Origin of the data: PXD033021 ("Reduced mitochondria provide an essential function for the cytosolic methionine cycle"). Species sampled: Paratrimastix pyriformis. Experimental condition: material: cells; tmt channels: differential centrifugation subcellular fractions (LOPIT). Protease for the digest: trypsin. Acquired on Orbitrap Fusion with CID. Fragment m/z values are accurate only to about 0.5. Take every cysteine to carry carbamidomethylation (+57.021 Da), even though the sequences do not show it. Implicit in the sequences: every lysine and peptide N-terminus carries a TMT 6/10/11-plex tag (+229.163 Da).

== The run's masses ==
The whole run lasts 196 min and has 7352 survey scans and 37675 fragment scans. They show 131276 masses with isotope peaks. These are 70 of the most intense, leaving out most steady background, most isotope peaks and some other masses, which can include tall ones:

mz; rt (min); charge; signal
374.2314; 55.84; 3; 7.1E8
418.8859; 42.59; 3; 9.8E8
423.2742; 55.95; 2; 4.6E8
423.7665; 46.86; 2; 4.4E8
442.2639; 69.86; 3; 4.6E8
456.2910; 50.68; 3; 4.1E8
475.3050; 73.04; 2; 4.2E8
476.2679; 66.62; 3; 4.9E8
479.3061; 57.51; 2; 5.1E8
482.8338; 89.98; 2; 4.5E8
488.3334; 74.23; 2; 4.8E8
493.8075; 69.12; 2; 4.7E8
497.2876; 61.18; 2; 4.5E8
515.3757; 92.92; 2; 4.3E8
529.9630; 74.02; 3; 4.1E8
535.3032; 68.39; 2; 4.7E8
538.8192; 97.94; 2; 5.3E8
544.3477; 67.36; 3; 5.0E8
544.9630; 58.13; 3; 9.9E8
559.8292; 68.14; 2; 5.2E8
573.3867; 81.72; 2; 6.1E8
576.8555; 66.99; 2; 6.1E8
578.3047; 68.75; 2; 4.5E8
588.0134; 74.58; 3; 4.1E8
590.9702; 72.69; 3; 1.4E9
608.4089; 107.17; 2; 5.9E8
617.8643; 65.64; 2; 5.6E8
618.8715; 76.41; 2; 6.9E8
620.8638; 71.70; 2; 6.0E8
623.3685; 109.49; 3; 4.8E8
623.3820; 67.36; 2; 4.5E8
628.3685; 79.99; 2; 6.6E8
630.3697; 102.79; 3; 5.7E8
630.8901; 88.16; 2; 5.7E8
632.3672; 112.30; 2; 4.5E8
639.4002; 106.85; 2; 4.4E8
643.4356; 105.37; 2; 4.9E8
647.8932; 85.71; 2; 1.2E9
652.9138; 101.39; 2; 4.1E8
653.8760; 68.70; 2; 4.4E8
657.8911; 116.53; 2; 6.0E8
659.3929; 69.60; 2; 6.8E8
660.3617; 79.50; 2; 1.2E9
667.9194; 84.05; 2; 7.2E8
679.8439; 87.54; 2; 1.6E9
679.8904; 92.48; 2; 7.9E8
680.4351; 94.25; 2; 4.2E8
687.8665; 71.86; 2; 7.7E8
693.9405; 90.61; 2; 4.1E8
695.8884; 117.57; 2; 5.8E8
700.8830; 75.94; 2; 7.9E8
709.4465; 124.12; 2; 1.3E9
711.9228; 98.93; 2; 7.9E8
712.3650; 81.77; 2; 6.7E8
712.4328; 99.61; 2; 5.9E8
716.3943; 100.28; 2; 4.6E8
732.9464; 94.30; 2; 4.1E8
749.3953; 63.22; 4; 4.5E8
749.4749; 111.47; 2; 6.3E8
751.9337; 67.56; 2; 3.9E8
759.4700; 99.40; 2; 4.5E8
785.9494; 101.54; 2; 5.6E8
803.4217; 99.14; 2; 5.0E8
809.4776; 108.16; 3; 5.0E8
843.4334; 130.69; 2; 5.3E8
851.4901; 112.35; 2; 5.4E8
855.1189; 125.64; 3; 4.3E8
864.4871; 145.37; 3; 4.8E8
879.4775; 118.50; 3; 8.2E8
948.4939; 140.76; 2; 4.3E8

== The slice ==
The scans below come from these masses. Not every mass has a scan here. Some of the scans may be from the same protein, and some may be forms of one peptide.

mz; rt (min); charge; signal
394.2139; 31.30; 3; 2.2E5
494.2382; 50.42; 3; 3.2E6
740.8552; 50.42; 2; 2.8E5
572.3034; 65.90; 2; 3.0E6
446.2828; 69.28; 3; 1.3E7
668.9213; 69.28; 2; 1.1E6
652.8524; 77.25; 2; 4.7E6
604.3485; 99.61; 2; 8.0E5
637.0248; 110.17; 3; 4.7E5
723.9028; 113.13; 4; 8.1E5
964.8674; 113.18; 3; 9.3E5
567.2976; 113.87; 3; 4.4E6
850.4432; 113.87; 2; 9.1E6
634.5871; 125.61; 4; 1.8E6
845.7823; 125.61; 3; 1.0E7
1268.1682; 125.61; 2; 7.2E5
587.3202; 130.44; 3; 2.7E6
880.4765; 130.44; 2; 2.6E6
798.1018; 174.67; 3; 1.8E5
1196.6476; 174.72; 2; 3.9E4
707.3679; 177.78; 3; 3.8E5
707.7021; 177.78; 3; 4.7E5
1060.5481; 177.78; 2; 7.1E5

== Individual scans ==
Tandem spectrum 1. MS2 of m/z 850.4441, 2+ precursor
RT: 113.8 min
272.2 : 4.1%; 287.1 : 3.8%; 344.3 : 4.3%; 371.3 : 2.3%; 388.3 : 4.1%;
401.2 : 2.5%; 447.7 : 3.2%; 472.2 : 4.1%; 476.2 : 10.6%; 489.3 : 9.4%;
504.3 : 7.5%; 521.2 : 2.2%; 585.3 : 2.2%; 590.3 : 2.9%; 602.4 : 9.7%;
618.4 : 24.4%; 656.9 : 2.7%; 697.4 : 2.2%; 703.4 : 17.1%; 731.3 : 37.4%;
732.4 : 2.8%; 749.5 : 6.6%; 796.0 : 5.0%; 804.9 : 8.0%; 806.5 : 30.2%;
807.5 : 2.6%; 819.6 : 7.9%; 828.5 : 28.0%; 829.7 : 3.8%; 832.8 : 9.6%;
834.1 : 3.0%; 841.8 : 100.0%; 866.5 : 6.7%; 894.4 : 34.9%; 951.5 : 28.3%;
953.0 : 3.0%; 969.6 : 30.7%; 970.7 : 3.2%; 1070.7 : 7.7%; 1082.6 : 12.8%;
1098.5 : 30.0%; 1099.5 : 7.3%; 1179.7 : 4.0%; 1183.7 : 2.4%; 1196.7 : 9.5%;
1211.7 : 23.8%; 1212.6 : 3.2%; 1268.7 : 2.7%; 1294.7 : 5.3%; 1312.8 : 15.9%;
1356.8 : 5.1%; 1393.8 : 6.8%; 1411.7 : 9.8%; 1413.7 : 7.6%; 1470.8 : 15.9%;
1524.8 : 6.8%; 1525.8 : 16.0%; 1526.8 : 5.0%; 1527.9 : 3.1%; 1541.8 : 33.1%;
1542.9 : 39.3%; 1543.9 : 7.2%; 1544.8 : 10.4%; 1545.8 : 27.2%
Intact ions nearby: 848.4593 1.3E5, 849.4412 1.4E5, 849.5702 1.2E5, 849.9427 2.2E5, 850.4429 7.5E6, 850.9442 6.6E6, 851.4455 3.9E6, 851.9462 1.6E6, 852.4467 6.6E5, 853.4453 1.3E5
Explained peaks: 388.3 (y3 +VNR) | 489.3 (y4 +T) | 602.4 (y5 +L) | 749.5 (y6 +F) | 806.5 (y7 +G) | 969.6 (y8 +Y) | 1082.6 (y9 +L) | 1196.7 (y10 +N) | 1356.8 (y11 +C) | 1413.7 (y12 +G) | 287.1 (b1 +G) | 344.3 (b2 +G) | 504.3 (b3 +C) | 618.4 (b4 +N) | 731.3 (b5 +L) | 894.4 (b6 +Y) | 951.5 (b7 +G) | 1098.5 (b8 +F) | 1211.7 (b9 +L) | 1312.8 (b10 +T) | 1411.7 (b11 +V) | 1525.8 (b12 +N) | 272.2 (y2-NH3) | 371.3 (y3-NH3) | 472.2 (y4-NH3) | 585.3 (y5-NH3) | 1179.7 (y10-NH3) | 1294.7 (b10-H2O) | 1393.8 (b11-H2O) | 476.2 (a3) | 590.3 (a4) | 703.4 (a5) | 866.5 (a6) | 1183.7 (a9) | 841.8 (precursor-H2O 2+) | 807.5 (y7 M+1) | 970.7 (y8 M+1) | 1099.5 (b8 M+1) | 1212.6 (b9 M+1) | 1526.8 (b12 M+1)
Ranked matches:
  GGCNLYGFLTVNR [0.99]

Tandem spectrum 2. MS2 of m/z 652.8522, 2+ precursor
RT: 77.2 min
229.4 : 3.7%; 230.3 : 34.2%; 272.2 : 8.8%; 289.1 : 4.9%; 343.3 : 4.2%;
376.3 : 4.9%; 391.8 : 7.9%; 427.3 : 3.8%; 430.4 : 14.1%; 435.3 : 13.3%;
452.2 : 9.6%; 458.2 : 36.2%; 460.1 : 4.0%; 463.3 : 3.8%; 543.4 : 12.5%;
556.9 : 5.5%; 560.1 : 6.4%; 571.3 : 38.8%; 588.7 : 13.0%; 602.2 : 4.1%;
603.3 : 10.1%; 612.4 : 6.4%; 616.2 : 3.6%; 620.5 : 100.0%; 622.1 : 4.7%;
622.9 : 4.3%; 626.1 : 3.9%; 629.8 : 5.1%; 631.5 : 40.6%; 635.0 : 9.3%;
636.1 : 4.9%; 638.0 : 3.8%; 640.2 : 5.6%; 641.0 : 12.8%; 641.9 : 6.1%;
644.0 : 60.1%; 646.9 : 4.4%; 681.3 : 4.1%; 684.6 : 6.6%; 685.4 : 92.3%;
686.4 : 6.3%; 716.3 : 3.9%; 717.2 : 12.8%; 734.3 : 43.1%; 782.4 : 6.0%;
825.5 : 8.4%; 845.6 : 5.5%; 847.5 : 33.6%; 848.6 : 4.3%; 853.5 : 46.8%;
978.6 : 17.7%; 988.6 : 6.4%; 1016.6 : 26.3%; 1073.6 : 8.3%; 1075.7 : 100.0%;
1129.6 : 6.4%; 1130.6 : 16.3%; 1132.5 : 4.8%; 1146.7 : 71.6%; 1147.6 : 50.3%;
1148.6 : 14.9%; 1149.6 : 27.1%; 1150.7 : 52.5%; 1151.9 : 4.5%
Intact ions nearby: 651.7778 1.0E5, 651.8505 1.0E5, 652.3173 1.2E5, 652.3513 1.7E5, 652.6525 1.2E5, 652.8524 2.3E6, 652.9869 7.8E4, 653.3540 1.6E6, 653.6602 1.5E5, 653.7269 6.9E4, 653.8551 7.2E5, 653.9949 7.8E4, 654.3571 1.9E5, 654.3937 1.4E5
Explained peaks: 289.1 (y3 +GGR) | 452.2 (y4 +Y) | 734.3 (y7 +NPA) | 847.5 (y8 +L) | 978.6 (y9 +M) | 458.2 (b2 +PM) | 571.3 (b3 +L) | 685.4 (b4 +N) | 782.4 (b5 +P) | 853.5 (b6 +A) | 1016.6 (b7 +Y) | 1073.6 (b8 +G) | 1130.6 (b9 +G) | 272.2 (y3-NH3) | 435.3 (y4-NH3) | 603.3 (y6-NH3) | 717.2 (y7-NH3) | 543.4 (a3) | 825.5 (a6) | 988.6 (a7) | 644.0 (precursor-H2O 2+) | 686.4 (b4 M+1) | 848.6 (y8 M+1)
Ranked matches:
  PMLNPAYGGR [0.99]

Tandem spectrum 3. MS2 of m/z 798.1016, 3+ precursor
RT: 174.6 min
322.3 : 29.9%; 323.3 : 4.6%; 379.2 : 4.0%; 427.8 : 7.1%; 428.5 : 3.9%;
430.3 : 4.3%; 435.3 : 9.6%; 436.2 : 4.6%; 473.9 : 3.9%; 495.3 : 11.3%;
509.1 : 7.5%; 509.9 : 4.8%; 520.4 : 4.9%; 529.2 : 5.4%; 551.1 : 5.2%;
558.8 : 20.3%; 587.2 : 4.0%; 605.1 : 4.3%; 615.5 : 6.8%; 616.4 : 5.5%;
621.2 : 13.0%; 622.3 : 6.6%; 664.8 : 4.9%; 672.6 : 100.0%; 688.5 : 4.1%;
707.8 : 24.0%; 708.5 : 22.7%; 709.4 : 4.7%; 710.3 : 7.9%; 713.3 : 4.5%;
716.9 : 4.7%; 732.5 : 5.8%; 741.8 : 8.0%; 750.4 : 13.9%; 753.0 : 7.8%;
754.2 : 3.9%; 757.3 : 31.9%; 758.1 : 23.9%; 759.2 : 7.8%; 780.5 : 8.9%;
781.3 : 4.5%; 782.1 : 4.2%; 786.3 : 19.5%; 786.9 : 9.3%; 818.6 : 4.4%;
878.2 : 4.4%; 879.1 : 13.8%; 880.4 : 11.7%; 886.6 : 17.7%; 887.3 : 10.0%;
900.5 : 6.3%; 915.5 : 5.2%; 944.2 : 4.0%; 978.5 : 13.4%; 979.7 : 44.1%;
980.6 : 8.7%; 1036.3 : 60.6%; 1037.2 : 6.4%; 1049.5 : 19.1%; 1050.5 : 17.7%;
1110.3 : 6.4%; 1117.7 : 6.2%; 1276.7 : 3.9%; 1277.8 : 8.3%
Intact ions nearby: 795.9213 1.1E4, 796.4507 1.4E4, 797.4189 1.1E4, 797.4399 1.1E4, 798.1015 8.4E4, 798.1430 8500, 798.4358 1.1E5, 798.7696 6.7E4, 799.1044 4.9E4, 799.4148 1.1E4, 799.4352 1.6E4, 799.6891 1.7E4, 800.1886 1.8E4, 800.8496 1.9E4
Explained peaks: 322.3 (y2 +FR) | 435.3 (y3 +L) | 621.2 (y4 +W) | 750.4 (y5 +E) | 978.5 (y7 +VE) | 1049.5 (y8 +A) | 1276.7 (y10 +NL) | 688.5 (y11 2+ +V) | 818.6 (y13 2+ +PY) | 430.3 (b2 +SL) | 529.2 (b3 +V) | 558.8 (b8 2+) | 672.6 (b10 2+ +NL) | 707.8 (b11 2+ +A) | 886.6 (b14 2+ +VEE) | 979.7 (b15 2+ +W) | 1036.3 (b16 2+ +L) | 757.3 (b5 or b12 2+) | 622.3 (y4 M+1)
Ranked matches:
  SLVNNPYVNLAVEEWLFR [0.99]

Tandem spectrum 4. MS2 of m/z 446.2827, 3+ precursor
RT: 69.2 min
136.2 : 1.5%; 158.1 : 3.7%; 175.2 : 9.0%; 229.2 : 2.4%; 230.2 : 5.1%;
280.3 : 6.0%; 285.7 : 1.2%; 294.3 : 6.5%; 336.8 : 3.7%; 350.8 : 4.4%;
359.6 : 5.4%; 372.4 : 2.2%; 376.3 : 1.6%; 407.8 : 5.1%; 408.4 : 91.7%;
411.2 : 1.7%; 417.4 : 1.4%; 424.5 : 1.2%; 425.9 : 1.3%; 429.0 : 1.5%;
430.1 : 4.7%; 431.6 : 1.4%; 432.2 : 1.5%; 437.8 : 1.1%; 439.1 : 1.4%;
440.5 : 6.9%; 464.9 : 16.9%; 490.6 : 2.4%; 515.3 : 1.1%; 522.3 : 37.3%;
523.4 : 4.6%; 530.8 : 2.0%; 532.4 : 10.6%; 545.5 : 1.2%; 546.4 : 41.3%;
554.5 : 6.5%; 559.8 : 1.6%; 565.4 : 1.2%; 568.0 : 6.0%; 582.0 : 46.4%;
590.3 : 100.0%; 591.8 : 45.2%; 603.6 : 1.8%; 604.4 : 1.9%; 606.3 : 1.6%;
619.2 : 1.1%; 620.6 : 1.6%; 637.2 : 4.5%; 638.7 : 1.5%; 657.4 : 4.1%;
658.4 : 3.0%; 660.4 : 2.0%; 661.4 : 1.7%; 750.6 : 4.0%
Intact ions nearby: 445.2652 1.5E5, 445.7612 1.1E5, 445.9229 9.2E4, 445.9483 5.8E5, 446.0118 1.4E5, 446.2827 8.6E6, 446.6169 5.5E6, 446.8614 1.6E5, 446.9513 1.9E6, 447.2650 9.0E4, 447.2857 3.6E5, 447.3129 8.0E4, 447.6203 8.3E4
Explained peaks: 175.2 (y1 +R) | 522.3 (y4 +LYA) | 637.2 (y5 +D) | 750.6 (y6 +L) | 294.3 (b1 2+ +K) | 350.8 (b2 2+ +L) | 408.4 (b3 2+ +D) | 464.9 (b4 2+ +L) | 546.4 (b5 2+ +Y) | 582.0 (b6 2+ +A) | 158.1 (y1-NH3) | 229.2 (y2-NH3) | 440.5 (precursor-H2O 3+) | 523.4 (y4 M+1)
Ranked matches:
  KLDLYAR [0.99]

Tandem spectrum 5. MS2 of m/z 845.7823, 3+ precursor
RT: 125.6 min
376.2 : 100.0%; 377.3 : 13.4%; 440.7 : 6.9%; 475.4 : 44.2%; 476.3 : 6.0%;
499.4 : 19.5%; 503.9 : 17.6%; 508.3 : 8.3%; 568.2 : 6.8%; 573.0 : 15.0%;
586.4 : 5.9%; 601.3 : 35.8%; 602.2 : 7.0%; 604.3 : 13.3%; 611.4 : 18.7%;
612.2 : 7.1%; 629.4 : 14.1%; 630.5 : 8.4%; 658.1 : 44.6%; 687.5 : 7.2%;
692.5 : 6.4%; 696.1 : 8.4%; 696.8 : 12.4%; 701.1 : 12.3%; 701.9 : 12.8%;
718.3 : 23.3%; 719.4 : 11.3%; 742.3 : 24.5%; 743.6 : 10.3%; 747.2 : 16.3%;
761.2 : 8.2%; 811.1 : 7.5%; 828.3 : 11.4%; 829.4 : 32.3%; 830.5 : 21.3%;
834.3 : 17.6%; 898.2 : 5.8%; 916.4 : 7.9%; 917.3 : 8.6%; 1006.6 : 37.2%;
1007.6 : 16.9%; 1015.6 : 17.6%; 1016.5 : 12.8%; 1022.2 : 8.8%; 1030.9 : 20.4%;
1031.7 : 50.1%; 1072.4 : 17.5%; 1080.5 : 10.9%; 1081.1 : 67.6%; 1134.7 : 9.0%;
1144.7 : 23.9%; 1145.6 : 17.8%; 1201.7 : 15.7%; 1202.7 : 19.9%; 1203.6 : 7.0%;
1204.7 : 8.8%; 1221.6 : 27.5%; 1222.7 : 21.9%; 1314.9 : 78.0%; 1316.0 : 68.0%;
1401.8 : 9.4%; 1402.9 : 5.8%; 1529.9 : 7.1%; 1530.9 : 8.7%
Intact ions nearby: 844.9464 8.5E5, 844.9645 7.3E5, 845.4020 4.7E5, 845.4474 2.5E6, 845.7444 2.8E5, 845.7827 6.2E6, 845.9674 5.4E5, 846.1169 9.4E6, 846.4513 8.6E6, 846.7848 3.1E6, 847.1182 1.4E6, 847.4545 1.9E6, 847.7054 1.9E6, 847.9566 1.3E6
Explained peaks: 376.2 (y1 +K) | 475.4 (y2 +V) | 604.3 (y3 +E) | 718.3 (y4 +N) | 1006.6 (y6 +CQ) | 503.9 (y6 2+) | 1134.7 (y7 +Q) | 1221.6 (y8 +S) | 696.8 (y10 2+ +GI) | 761.2 (y11 2+ +E) | 629.4 (b3 +NWV) | 742.3 (b4 +L) | 829.4 (b5 +S) | 916.4 (b6 +S) | 1015.6 (b7 +V) | 1144.7 (b8 +E) | 573.0 (b8 2+) | 1201.7 (b9 +G) | 1314.9 (b10 +I) | 658.1 (b10 2+) | 1401.8 (b11 +S) | 701.9 (b11 2+) | 1529.9 (b12 +Q) | 1030.9 (b16 2+) | 1080.5 (b17 2+ +V) | 586.4 (y3-H2O) | 687.5 (y10-H2O 2+) | 692.5 (b11-H2O 2+) | 1022.2 (b16-H2O 2+) | 601.3 (a3 or b9 2+) | 611.4 (b3-H2O or y8 2+) | 377.3 (y1 M+1) | 476.3 (y2 M+1) | 719.4 (y4 M+1) | 830.5 (b5 M+1) | 1007.6 (y6 M+1) | 1016.5 (b7 M+1) | 1145.6 (b8 M+1) | 1222.7 (y8 M+1) | 1316.0 (b10 M+1) | 1402.9 (b11 M+1)
Ranked matches:
  NWVLSSVEGISQCQNEVK [0.99]

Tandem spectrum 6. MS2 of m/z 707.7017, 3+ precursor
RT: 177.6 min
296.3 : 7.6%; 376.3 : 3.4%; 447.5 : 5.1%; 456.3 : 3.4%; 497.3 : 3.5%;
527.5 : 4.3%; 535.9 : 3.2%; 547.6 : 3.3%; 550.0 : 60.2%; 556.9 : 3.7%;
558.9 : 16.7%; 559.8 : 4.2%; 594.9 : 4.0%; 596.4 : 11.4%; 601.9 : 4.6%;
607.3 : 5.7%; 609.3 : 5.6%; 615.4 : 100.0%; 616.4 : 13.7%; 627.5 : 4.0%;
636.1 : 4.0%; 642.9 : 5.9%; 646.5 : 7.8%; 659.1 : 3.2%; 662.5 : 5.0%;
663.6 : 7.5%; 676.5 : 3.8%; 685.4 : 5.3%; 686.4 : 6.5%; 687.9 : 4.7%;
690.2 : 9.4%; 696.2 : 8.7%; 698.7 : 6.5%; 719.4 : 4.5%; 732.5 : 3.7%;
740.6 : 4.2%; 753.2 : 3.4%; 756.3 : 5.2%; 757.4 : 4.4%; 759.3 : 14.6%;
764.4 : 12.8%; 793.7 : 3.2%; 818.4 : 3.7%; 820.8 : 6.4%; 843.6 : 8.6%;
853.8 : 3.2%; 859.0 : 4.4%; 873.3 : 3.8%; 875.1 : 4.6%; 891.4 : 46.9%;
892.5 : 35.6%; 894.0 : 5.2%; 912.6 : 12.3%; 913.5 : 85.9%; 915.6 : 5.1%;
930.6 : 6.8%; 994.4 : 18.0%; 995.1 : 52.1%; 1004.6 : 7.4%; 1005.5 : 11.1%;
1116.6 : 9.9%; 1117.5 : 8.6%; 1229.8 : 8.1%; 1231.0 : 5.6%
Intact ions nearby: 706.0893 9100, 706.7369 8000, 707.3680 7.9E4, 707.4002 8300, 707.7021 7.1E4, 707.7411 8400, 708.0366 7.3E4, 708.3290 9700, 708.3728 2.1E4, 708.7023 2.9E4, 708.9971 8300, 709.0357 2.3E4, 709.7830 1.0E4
Explained peaks: 296.3 (y2 +YN) | 891.4 (y8) | 1004.6 (y9 +L) | 843.6 (b6) | 930.6 (b7 +S) | 1116.6 (b8 +W) | 558.9 (b8 2+) | 1229.8 (b9 +L) | 615.4 (b9 2+) | 764.4 (b12 2+ +PEA) | 994.4 (b16 2+) | 912.6 (b7-H2O) | 550.0 (b8-H2O 2+) | 1117.5 (b8 M+1)
Ranked matches:
  QVADISSWLPEALNAYN picked at isotope +1 [0.90]

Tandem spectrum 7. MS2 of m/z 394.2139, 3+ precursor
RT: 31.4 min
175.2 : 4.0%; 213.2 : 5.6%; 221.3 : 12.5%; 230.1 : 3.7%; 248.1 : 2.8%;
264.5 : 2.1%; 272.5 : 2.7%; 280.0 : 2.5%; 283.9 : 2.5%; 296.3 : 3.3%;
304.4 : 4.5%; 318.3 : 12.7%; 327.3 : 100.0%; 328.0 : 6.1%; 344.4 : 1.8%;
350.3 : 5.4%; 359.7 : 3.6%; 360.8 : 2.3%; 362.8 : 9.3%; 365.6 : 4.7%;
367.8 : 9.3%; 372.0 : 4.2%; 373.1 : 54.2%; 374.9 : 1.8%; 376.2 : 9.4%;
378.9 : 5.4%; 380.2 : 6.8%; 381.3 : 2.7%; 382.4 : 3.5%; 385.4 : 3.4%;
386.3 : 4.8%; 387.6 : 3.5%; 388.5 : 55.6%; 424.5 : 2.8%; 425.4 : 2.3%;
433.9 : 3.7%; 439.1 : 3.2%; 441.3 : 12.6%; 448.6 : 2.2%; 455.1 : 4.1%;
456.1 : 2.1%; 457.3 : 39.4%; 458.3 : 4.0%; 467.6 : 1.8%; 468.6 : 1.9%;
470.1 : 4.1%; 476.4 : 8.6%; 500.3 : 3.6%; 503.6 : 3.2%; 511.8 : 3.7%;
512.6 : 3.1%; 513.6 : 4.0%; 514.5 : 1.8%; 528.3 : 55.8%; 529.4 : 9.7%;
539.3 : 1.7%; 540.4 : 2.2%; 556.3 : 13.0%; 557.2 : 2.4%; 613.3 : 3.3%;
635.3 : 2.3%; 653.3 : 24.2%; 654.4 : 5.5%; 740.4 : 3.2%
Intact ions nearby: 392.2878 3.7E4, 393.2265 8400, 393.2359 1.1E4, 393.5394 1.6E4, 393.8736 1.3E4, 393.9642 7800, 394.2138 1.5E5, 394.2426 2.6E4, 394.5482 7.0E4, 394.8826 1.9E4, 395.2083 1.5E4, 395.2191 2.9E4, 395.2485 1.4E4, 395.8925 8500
Explained peaks: 441.3 (y3 +HER) | 221.3 (y3 2+) | 556.3 (y4 +D) | 653.3 (y5 +P) | 327.3 (y5 2+) | 362.8 (y6 2+ +A) | 386.3 (b2 +GV) | 457.3 (b3 +A) | 528.3 (b4 +A) | 740.4 (b6 +PD) | 318.3 (y5-H2O 2+) | 388.5 (precursor-H2O 3+) | 458.3 (b3 M+1) | 529.4 (b4 M+1) | 557.2 (y4 M+1) | 654.4 (y5 M+1)
Ranked matches:
  GVAAPDHER [0.99]

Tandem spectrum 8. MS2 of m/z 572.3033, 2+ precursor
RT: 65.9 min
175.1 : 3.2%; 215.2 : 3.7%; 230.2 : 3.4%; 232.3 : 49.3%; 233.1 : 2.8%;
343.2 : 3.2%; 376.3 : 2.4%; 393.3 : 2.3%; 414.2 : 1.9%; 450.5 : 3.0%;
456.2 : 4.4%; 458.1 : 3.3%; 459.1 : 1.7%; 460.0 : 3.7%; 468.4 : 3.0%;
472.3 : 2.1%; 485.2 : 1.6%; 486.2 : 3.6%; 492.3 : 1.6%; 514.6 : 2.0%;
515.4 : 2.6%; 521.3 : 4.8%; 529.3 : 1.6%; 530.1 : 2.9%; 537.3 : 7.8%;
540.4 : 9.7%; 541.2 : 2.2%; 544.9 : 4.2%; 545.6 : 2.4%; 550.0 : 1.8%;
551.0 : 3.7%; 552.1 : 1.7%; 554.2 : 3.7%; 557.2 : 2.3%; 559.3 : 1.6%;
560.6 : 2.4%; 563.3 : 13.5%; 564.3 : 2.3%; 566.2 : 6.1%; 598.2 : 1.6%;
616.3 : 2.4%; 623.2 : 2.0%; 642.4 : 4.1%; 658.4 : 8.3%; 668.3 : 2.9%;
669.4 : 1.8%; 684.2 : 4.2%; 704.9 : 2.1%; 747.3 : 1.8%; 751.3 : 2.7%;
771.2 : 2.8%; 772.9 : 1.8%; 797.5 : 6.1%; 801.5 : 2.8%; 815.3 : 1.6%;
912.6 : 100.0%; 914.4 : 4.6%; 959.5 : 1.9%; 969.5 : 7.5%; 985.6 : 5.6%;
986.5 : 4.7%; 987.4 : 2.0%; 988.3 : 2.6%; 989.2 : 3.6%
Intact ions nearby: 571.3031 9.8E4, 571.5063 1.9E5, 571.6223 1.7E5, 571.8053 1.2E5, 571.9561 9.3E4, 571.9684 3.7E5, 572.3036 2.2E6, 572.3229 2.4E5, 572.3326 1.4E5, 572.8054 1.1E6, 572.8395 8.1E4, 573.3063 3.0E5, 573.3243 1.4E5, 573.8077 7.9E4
Explained peaks: 175.1 (y1 +R) | 232.3 (y2 +G) | 751.3 (y6) | 393.3 (b1 +Y) | 521.3 (b2 +Q) | 684.2 (b3 +Y) | 797.5 (b4 +L) | 912.6 (b5 +D) | 969.5 (b6 +G) | 563.3 (precursor-H2O 2+)
Ranked matches:
  YQYLDGR [0.99]

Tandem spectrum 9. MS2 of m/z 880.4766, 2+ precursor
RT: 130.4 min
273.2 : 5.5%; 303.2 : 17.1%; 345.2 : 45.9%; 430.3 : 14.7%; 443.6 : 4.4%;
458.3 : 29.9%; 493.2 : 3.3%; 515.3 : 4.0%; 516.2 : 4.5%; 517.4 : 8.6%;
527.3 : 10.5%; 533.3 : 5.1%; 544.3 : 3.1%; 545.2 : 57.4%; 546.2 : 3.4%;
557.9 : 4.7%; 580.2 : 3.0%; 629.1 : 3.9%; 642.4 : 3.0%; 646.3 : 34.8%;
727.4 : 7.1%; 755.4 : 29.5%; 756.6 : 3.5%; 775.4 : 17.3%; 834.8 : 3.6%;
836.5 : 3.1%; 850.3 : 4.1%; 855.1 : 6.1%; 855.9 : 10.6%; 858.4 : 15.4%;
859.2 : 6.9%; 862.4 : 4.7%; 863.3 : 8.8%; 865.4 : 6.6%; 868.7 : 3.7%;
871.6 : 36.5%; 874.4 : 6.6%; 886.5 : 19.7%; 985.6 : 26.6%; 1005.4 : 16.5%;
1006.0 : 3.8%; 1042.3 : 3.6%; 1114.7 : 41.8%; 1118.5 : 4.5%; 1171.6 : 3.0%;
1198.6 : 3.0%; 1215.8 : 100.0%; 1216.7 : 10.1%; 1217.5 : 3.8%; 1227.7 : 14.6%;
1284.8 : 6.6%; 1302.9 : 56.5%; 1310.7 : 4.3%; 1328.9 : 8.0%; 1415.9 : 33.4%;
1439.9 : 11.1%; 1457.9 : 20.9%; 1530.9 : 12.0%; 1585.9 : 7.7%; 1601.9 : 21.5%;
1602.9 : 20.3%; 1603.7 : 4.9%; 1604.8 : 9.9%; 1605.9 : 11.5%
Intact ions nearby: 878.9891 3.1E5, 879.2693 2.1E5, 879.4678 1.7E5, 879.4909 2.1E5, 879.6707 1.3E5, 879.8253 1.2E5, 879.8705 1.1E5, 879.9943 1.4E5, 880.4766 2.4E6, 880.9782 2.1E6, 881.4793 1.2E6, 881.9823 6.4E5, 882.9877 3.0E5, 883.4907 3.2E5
Explained peaks: 303.2 (y2 +QR) | 533.3 (y4 +TE) | 646.3 (y5 +L) | 775.4 (y6 +E) | 874.4 (y7 +V) | 1005.4 (y8 +M) | 1118.5 (y9 +I) | 1215.8 (y10 +P) | 1302.9 (y11 +S) | 1415.9 (y12 +L) | 345.2 (b1 +D) | 458.3 (b2 +L) | 545.2 (b3 +S) | 642.4 (b4 +P) | 755.4 (b5 +I) | 886.5 (b6 +M) | 985.6 (b7 +V) | 1114.7 (b8 +E) | 1227.7 (b9 +L) | 1328.9 (b10 +T) | 1457.9 (b11 +E) | 1585.9 (b12 +Q) | 515.3 (y4-H2O) | 516.2 (y4-NH3) | 1198.6 (y10-NH3) | 1284.8 (y11-H2O) | 527.3 (b3-H2O) | 868.7 (b6-H2O) | 1310.7 (b10-H2O) | 1439.9 (b11-H2O) | 430.3 (a2) | 517.4 (a3) | 727.4 (a5) | 871.6 (precursor-H2O 2+) | 546.2 (b3 M+1) | 756.6 (b5 M+1) | 1216.7 (y10 M+1)
Ranked matches:
  DLSPIMVELTEQR [0.99]

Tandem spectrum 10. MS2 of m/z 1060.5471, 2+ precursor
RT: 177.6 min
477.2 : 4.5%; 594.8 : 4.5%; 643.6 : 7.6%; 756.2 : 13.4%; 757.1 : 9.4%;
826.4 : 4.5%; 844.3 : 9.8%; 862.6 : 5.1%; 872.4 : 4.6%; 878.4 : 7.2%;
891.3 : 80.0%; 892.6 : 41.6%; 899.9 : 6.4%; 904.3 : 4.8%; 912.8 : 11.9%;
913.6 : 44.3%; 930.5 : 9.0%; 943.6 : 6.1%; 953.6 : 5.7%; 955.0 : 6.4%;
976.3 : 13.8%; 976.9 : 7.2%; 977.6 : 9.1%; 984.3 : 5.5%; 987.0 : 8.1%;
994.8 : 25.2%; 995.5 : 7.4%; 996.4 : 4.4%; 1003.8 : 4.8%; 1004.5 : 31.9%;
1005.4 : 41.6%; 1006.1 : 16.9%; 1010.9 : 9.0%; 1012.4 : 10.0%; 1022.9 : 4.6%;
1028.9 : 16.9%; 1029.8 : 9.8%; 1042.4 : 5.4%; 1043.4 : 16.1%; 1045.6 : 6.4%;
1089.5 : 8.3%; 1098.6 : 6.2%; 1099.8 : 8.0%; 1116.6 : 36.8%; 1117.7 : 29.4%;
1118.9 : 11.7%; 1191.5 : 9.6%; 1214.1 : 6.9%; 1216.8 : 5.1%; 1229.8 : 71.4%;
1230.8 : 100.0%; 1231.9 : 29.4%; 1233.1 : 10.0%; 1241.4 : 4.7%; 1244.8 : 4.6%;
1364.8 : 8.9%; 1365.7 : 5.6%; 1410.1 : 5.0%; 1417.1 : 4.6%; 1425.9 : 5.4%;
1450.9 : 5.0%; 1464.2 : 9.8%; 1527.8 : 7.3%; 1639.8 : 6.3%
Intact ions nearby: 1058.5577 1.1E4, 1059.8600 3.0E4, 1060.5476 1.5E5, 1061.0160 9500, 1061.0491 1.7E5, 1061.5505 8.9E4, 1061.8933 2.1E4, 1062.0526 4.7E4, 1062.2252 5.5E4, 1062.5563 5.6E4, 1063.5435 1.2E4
Explained peaks: 891.3 (y8) | 1004.5 (y9 +L) | 1364.8 (y12 +SSW) | 643.6 (b4) | 756.2 (b5 +I) | 930.5 (b7 +SS) | 1116.6 (b8 +W) | 1229.8 (b9 +L) | 1639.8 (b13) | 826.4 (b6-NH3) | 913.6 (b7-NH3) | 1098.6 (b8-H2O) | 1117.7 (b8 M+1) | 1365.7 (y12 M+1)
Ranked matches:
  QVADISSWLPEALNAYN [0.90]

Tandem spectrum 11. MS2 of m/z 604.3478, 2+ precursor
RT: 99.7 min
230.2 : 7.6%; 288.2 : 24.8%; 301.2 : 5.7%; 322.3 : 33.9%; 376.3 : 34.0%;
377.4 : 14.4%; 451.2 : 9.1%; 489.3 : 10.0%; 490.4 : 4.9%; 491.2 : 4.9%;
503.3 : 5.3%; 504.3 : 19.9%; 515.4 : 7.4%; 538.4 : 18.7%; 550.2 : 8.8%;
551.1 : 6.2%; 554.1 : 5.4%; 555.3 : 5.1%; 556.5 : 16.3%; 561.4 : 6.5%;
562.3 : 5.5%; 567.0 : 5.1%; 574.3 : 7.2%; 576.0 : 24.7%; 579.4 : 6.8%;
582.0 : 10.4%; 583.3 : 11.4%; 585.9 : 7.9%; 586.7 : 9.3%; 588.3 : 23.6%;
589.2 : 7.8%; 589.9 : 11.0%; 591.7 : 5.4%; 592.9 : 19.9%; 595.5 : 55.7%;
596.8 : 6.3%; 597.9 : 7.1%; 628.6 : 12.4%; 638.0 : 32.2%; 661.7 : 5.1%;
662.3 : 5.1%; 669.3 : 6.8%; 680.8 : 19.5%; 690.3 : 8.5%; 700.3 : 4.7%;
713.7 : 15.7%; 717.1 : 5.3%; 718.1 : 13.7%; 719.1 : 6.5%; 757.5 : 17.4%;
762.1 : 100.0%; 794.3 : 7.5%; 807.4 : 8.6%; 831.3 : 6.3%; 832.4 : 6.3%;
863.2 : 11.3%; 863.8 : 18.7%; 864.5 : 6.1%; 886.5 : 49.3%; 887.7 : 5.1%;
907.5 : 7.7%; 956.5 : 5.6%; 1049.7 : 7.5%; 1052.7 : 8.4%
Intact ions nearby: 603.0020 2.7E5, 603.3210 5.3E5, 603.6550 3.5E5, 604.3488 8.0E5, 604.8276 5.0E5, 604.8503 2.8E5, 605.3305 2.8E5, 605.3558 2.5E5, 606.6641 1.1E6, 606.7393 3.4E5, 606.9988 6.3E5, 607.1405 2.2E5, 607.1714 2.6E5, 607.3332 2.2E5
Explained peaks: 322.3 (y2 +FR) | 451.2 (y3 +E) | 907.5 (y7) | 301.2 (b1 +A) | 515.4 (b3 +LT) | 628.6 (b4 +L) | 757.5 (b5 +E) | 886.5 (b6 +E) | 595.5 (precursor-H2O 2+)
Ranked matches:
  ALTLEEFR [0.80]

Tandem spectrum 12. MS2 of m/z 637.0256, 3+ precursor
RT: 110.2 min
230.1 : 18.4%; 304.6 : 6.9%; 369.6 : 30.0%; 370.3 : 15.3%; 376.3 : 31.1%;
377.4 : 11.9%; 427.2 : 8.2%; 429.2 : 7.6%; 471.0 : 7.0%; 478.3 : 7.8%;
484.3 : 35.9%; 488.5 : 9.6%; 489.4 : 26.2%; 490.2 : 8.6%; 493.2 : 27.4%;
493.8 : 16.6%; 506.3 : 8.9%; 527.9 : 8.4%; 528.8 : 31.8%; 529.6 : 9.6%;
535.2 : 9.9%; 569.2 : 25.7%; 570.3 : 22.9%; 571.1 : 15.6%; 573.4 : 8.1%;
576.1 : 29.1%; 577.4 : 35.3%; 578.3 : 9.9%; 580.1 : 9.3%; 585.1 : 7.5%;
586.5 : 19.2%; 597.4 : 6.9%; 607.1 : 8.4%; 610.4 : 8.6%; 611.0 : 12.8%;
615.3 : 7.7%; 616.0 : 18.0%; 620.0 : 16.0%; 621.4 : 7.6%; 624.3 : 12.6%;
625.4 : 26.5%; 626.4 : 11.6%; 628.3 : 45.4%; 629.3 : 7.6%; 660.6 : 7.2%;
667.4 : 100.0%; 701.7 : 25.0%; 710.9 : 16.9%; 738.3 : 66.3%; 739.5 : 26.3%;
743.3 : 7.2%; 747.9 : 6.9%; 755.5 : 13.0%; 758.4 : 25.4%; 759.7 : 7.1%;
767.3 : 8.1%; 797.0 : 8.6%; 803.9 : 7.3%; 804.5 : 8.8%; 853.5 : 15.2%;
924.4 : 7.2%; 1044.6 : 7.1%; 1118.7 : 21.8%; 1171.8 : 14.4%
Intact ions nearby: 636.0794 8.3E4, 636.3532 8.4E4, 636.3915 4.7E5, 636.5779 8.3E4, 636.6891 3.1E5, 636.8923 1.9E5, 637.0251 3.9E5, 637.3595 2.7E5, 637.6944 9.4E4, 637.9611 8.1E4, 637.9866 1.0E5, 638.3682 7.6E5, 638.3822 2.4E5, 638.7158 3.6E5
Explained peaks: 738.3 (y7) | 369.6 (y7 2+) | 853.5 (y8 +D) | 427.2 (y8 2+) | 924.4 (y9 +A) | 755.5 (b5) | 528.8 (b8 2+ +TEA) | 586.5 (b9 2+ +D) | 803.9 (b14 2+) | 577.4 (b9-H2O 2+ or y11 2+)
Ranked matches:
  LLLADTEADPAPAVQR [0.90]

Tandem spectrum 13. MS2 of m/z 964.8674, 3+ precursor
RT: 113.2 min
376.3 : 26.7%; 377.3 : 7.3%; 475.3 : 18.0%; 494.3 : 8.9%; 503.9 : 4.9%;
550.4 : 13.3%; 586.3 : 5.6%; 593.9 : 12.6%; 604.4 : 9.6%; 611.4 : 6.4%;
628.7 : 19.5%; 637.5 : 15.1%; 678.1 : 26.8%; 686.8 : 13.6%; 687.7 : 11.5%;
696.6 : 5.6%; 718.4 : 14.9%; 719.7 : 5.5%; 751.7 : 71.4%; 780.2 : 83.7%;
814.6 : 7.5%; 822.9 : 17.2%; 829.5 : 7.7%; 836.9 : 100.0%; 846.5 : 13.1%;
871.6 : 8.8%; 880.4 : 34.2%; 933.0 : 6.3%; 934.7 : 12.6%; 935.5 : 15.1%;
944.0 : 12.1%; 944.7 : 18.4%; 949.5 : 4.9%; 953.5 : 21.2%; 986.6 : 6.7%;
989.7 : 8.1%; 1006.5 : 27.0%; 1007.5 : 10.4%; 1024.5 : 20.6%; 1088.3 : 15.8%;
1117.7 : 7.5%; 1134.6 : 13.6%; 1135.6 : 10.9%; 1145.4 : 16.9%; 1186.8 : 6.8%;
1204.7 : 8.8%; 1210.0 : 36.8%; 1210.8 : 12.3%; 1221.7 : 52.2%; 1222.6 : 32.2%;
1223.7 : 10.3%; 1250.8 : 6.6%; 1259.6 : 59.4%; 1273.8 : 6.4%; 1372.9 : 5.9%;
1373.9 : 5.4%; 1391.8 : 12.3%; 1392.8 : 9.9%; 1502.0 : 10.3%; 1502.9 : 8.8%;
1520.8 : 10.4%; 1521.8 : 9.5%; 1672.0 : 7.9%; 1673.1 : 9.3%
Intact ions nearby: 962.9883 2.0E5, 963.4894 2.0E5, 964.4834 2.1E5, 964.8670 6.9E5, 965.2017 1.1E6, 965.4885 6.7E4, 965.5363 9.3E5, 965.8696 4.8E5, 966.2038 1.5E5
Relative to scan 5, this peptide measures about 357.26 Da heavier. Recurring here: scan 5's y2, y3, y4, y6, y6 2+, y7, y8 and y10 2+. Shifted by that mass: scan 5's b3 to 986.6 (b4 here), b5 to 1186.8 (b6 here), b6 to 1273.8 (b7 here), b7 to 1372.9 (b8 here), b8 to 1502.0 (b9 here).
Explained peaks: 376.3 (y1 +K) | 475.3 (y2 +V) | 604.4 (y3 +E) | 718.4 (y4 +N) | 846.5 (y5 +Q) | 1006.5 (y6 +C) | 503.9 (y6 2+) | 1134.6 (y7 +Q) | 1221.7 (y8 +S) | 611.4 (y8 2+) | 1391.8 (y10 +GI) | 696.6 (y10 2+) | 1520.8 (y11 +E) | 986.6 (b4) | 494.3 (b4 2+) | 550.4 (b5 2+ +L) | 1186.8 (b6 +S) | 593.9 (b6 2+) | 1273.8 (b7 +S) | 637.5 (b7 2+) | 1372.9 (b8 +V) | 1502.0 (b9 +E) | 751.7 (b9 2+) | 780.2 (b10 2+ +G) | 1672.0 (b11 +I) | 836.9 (b11 2+) | 880.4 (b12 2+ +S) | 944.0 (b13 2+ +Q) | 1024.5 (b14 2+ +C) | 1088.3 (b15 2+ +Q) | 1145.4 (b16 2+ +N) | 1210.0 (b17 2+ +E) | 1259.6 (b18 2+ +V) | 586.3 (y3-H2O) | 829.5 (y5-NH3) | 1117.7 (y7-NH3) | 1204.7 (y8-NH3) | 935.5 (b13-NH3 2+ or b13-H2O 2+) | 377.3 (y1 M+1) | 1007.5 (y6 M+1) | 1135.6 (y7 M+1) | 1222.6 (y8 M+1) | 1373.9 (b8 M+1) | 1392.8 (y10 M+1) | 1502.9 (b9 M+1) | 1521.8 (y11 M+1) | 1673.1 (b11 M+1)
Ranked matches:
  KNWVLSSVEGISQCQNEVK [0.99]

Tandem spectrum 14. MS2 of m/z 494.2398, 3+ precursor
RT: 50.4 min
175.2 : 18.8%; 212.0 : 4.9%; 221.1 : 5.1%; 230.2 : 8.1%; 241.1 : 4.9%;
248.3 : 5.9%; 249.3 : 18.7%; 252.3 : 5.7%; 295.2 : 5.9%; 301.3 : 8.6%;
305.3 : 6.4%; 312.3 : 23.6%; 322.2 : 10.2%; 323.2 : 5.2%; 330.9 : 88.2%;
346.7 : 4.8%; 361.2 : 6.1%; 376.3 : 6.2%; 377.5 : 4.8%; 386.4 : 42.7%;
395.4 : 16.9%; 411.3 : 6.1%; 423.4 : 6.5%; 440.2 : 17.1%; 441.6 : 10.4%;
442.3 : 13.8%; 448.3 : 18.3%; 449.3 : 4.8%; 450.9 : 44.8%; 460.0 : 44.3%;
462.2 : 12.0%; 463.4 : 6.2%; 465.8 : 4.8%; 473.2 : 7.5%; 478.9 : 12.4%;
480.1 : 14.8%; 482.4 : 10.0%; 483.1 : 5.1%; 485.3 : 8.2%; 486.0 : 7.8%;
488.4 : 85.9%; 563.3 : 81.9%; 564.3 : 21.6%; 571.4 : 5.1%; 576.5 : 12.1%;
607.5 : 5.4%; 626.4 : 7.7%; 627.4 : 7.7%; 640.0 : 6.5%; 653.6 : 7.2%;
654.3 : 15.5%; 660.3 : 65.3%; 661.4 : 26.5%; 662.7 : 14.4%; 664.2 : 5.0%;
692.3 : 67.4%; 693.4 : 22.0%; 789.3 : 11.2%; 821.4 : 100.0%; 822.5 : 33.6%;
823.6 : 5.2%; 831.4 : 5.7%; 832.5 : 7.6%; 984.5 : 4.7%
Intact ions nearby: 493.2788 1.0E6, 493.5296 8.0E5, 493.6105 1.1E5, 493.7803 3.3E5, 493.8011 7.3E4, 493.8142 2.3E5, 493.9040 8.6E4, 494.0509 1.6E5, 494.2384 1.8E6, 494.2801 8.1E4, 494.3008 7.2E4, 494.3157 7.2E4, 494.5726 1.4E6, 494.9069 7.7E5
Explained peaks: 175.2 (y1 +R) | 312.3 (y2 +H) | 440.2 (y3 +Q) | 249.3 (y4 2+ +G) | 660.3 (y5 +Y) | 330.9 (y5 2+) | 789.3 (y6 +E) | 395.4 (y6 2+) | 460.0 (y7 2+ +E) | 448.3 (b2 +AF) | 563.3 (b3 +D) | 692.3 (b4 +E) | 821.4 (b5 +E) | 411.3 (b5 2+) | 984.5 (b6 +Y) | 295.2 (y2-NH3) | 480.1 (y4-NH3) | 386.4 (y6-H2O 2+) | 576.5 (b8-H2O 2+) | 488.4 (precursor-H2O 3+) | 449.3 (b2 M+1) | 564.3 (b3 M+1) | 661.4 (y5 M+1) | 693.4 (b4 M+1) | 822.5 (b5 M+1)
Ranked matches:
  AFDEEYGQHR [0.99]

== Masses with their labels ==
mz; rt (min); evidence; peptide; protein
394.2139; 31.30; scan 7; GVAAPDHER; lipoate--protein ligase (A0ABQ8UK84)
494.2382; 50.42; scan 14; AFDEEYGQHR; lipoate--protein ligase (A0ABQ8UK84)
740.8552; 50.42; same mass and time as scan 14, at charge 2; AFDEEYGQHR; lipoate--protein ligase (A0ABQ8UK84)
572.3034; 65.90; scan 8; YQYLDGR; Endoplasmic reticulum-Golgi intermediate compartment protein 3 (A0ABQ8UZP4)
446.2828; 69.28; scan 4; KLDLYAR; Endoplasmic reticulum-Golgi intermediate compartment protein 3 (A0ABQ8UZP4)
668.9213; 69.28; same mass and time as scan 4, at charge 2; KLDLYAR; Endoplasmic reticulum-Golgi intermediate compartment protein 3 (A0ABQ8UZP4)
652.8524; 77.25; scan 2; PMLNPAYGGR; Endoplasmic reticulum-Golgi intermediate compartment protein 3 (A0ABQ8UZP4)
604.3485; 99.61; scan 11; ALTLEEFR (uncertain); F-box domain-containing protein (A0ABQ8UVL5), if the peptide is right
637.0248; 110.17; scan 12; LLLADTEADPAPAVQR; F-box domain-containing protein (A0ABQ8UVL5)
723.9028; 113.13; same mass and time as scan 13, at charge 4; KNWVLSSVEGISQCQNEVK; Endoplasmic reticulum-Golgi intermediate compartment protein 3 (A0ABQ8UZP4)
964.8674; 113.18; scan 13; KNWVLSSVEGISQCQNEVK; Endoplasmic reticulum-Golgi intermediate compartment protein 3 (A0ABQ8UZP4)
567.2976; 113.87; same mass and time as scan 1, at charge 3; GGCNLYGFLTVNR; Endoplasmic reticulum-Golgi intermediate compartment protein 3 (A0ABQ8UZP4)
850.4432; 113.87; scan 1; GGCNLYGFLTVNR; Endoplasmic reticulum-Golgi intermediate compartment protein 3 (A0ABQ8UZP4)
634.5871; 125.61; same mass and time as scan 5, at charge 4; NWVLSSVEGISQCQNEVK; Endoplasmic reticulum-Golgi intermediate compartment protein 3 (A0ABQ8UZP4)
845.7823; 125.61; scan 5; NWVLSSVEGISQCQNEVK; Endoplasmic reticulum-Golgi intermediate compartment protein 3 (A0ABQ8UZP4)
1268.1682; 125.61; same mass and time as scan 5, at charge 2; NWVLSSVEGISQCQNEVK; Endoplasmic reticulum-Golgi intermediate compartment protein 3 (A0ABQ8UZP4)
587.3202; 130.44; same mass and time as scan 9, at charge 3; DLSPIMVELTEQR; Endoplasmic reticulum-Golgi intermediate compartment protein 3 (A0ABQ8UZP4)
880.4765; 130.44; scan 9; DLSPIMVELTEQR; Endoplasmic reticulum-Golgi intermediate compartment protein 3 (A0ABQ8UZP4)
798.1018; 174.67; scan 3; SLVNNPYVNLAVEEWLFR; lipoate--protein ligase (A0ABQ8UK84)
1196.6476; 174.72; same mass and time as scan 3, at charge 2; SLVNNPYVNLAVEEWLFR; lipoate--protein ligase (A0ABQ8UK84)
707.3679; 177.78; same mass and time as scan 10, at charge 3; QVADISSWLPEALNAYN; lipoate--protein ligase (A0ABQ8UK84)
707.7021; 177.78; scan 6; QVADISSWLPEALNAYN picked at isotope +1; lipoate--protein ligase (A0ABQ8UK84)
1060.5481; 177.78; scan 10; QVADISSWLPEALNAYN; lipoate--protein ligase (A0ABQ8UK84)

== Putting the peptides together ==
- Scans 1, 2, 4, 5, 8, 9 and 13: 7 peptides of Endoplasmic reticulum-Golgi intermediate compartment protein 3 (PAPYR_286, A0ABQ8UZP4). These scans cover residues 22-28, 199-217, 222-234, 246-255, 313-319 and 350-362 of its 407 residues.
- Scans 3, 6, 7, 10 and 14: 4 peptides of lipoate--protein ligase (PAPYR_4362, A0ABQ8UK84). These scans cover residues 76-93, 257-265, 273-282 and 416-432 of its 432 residues.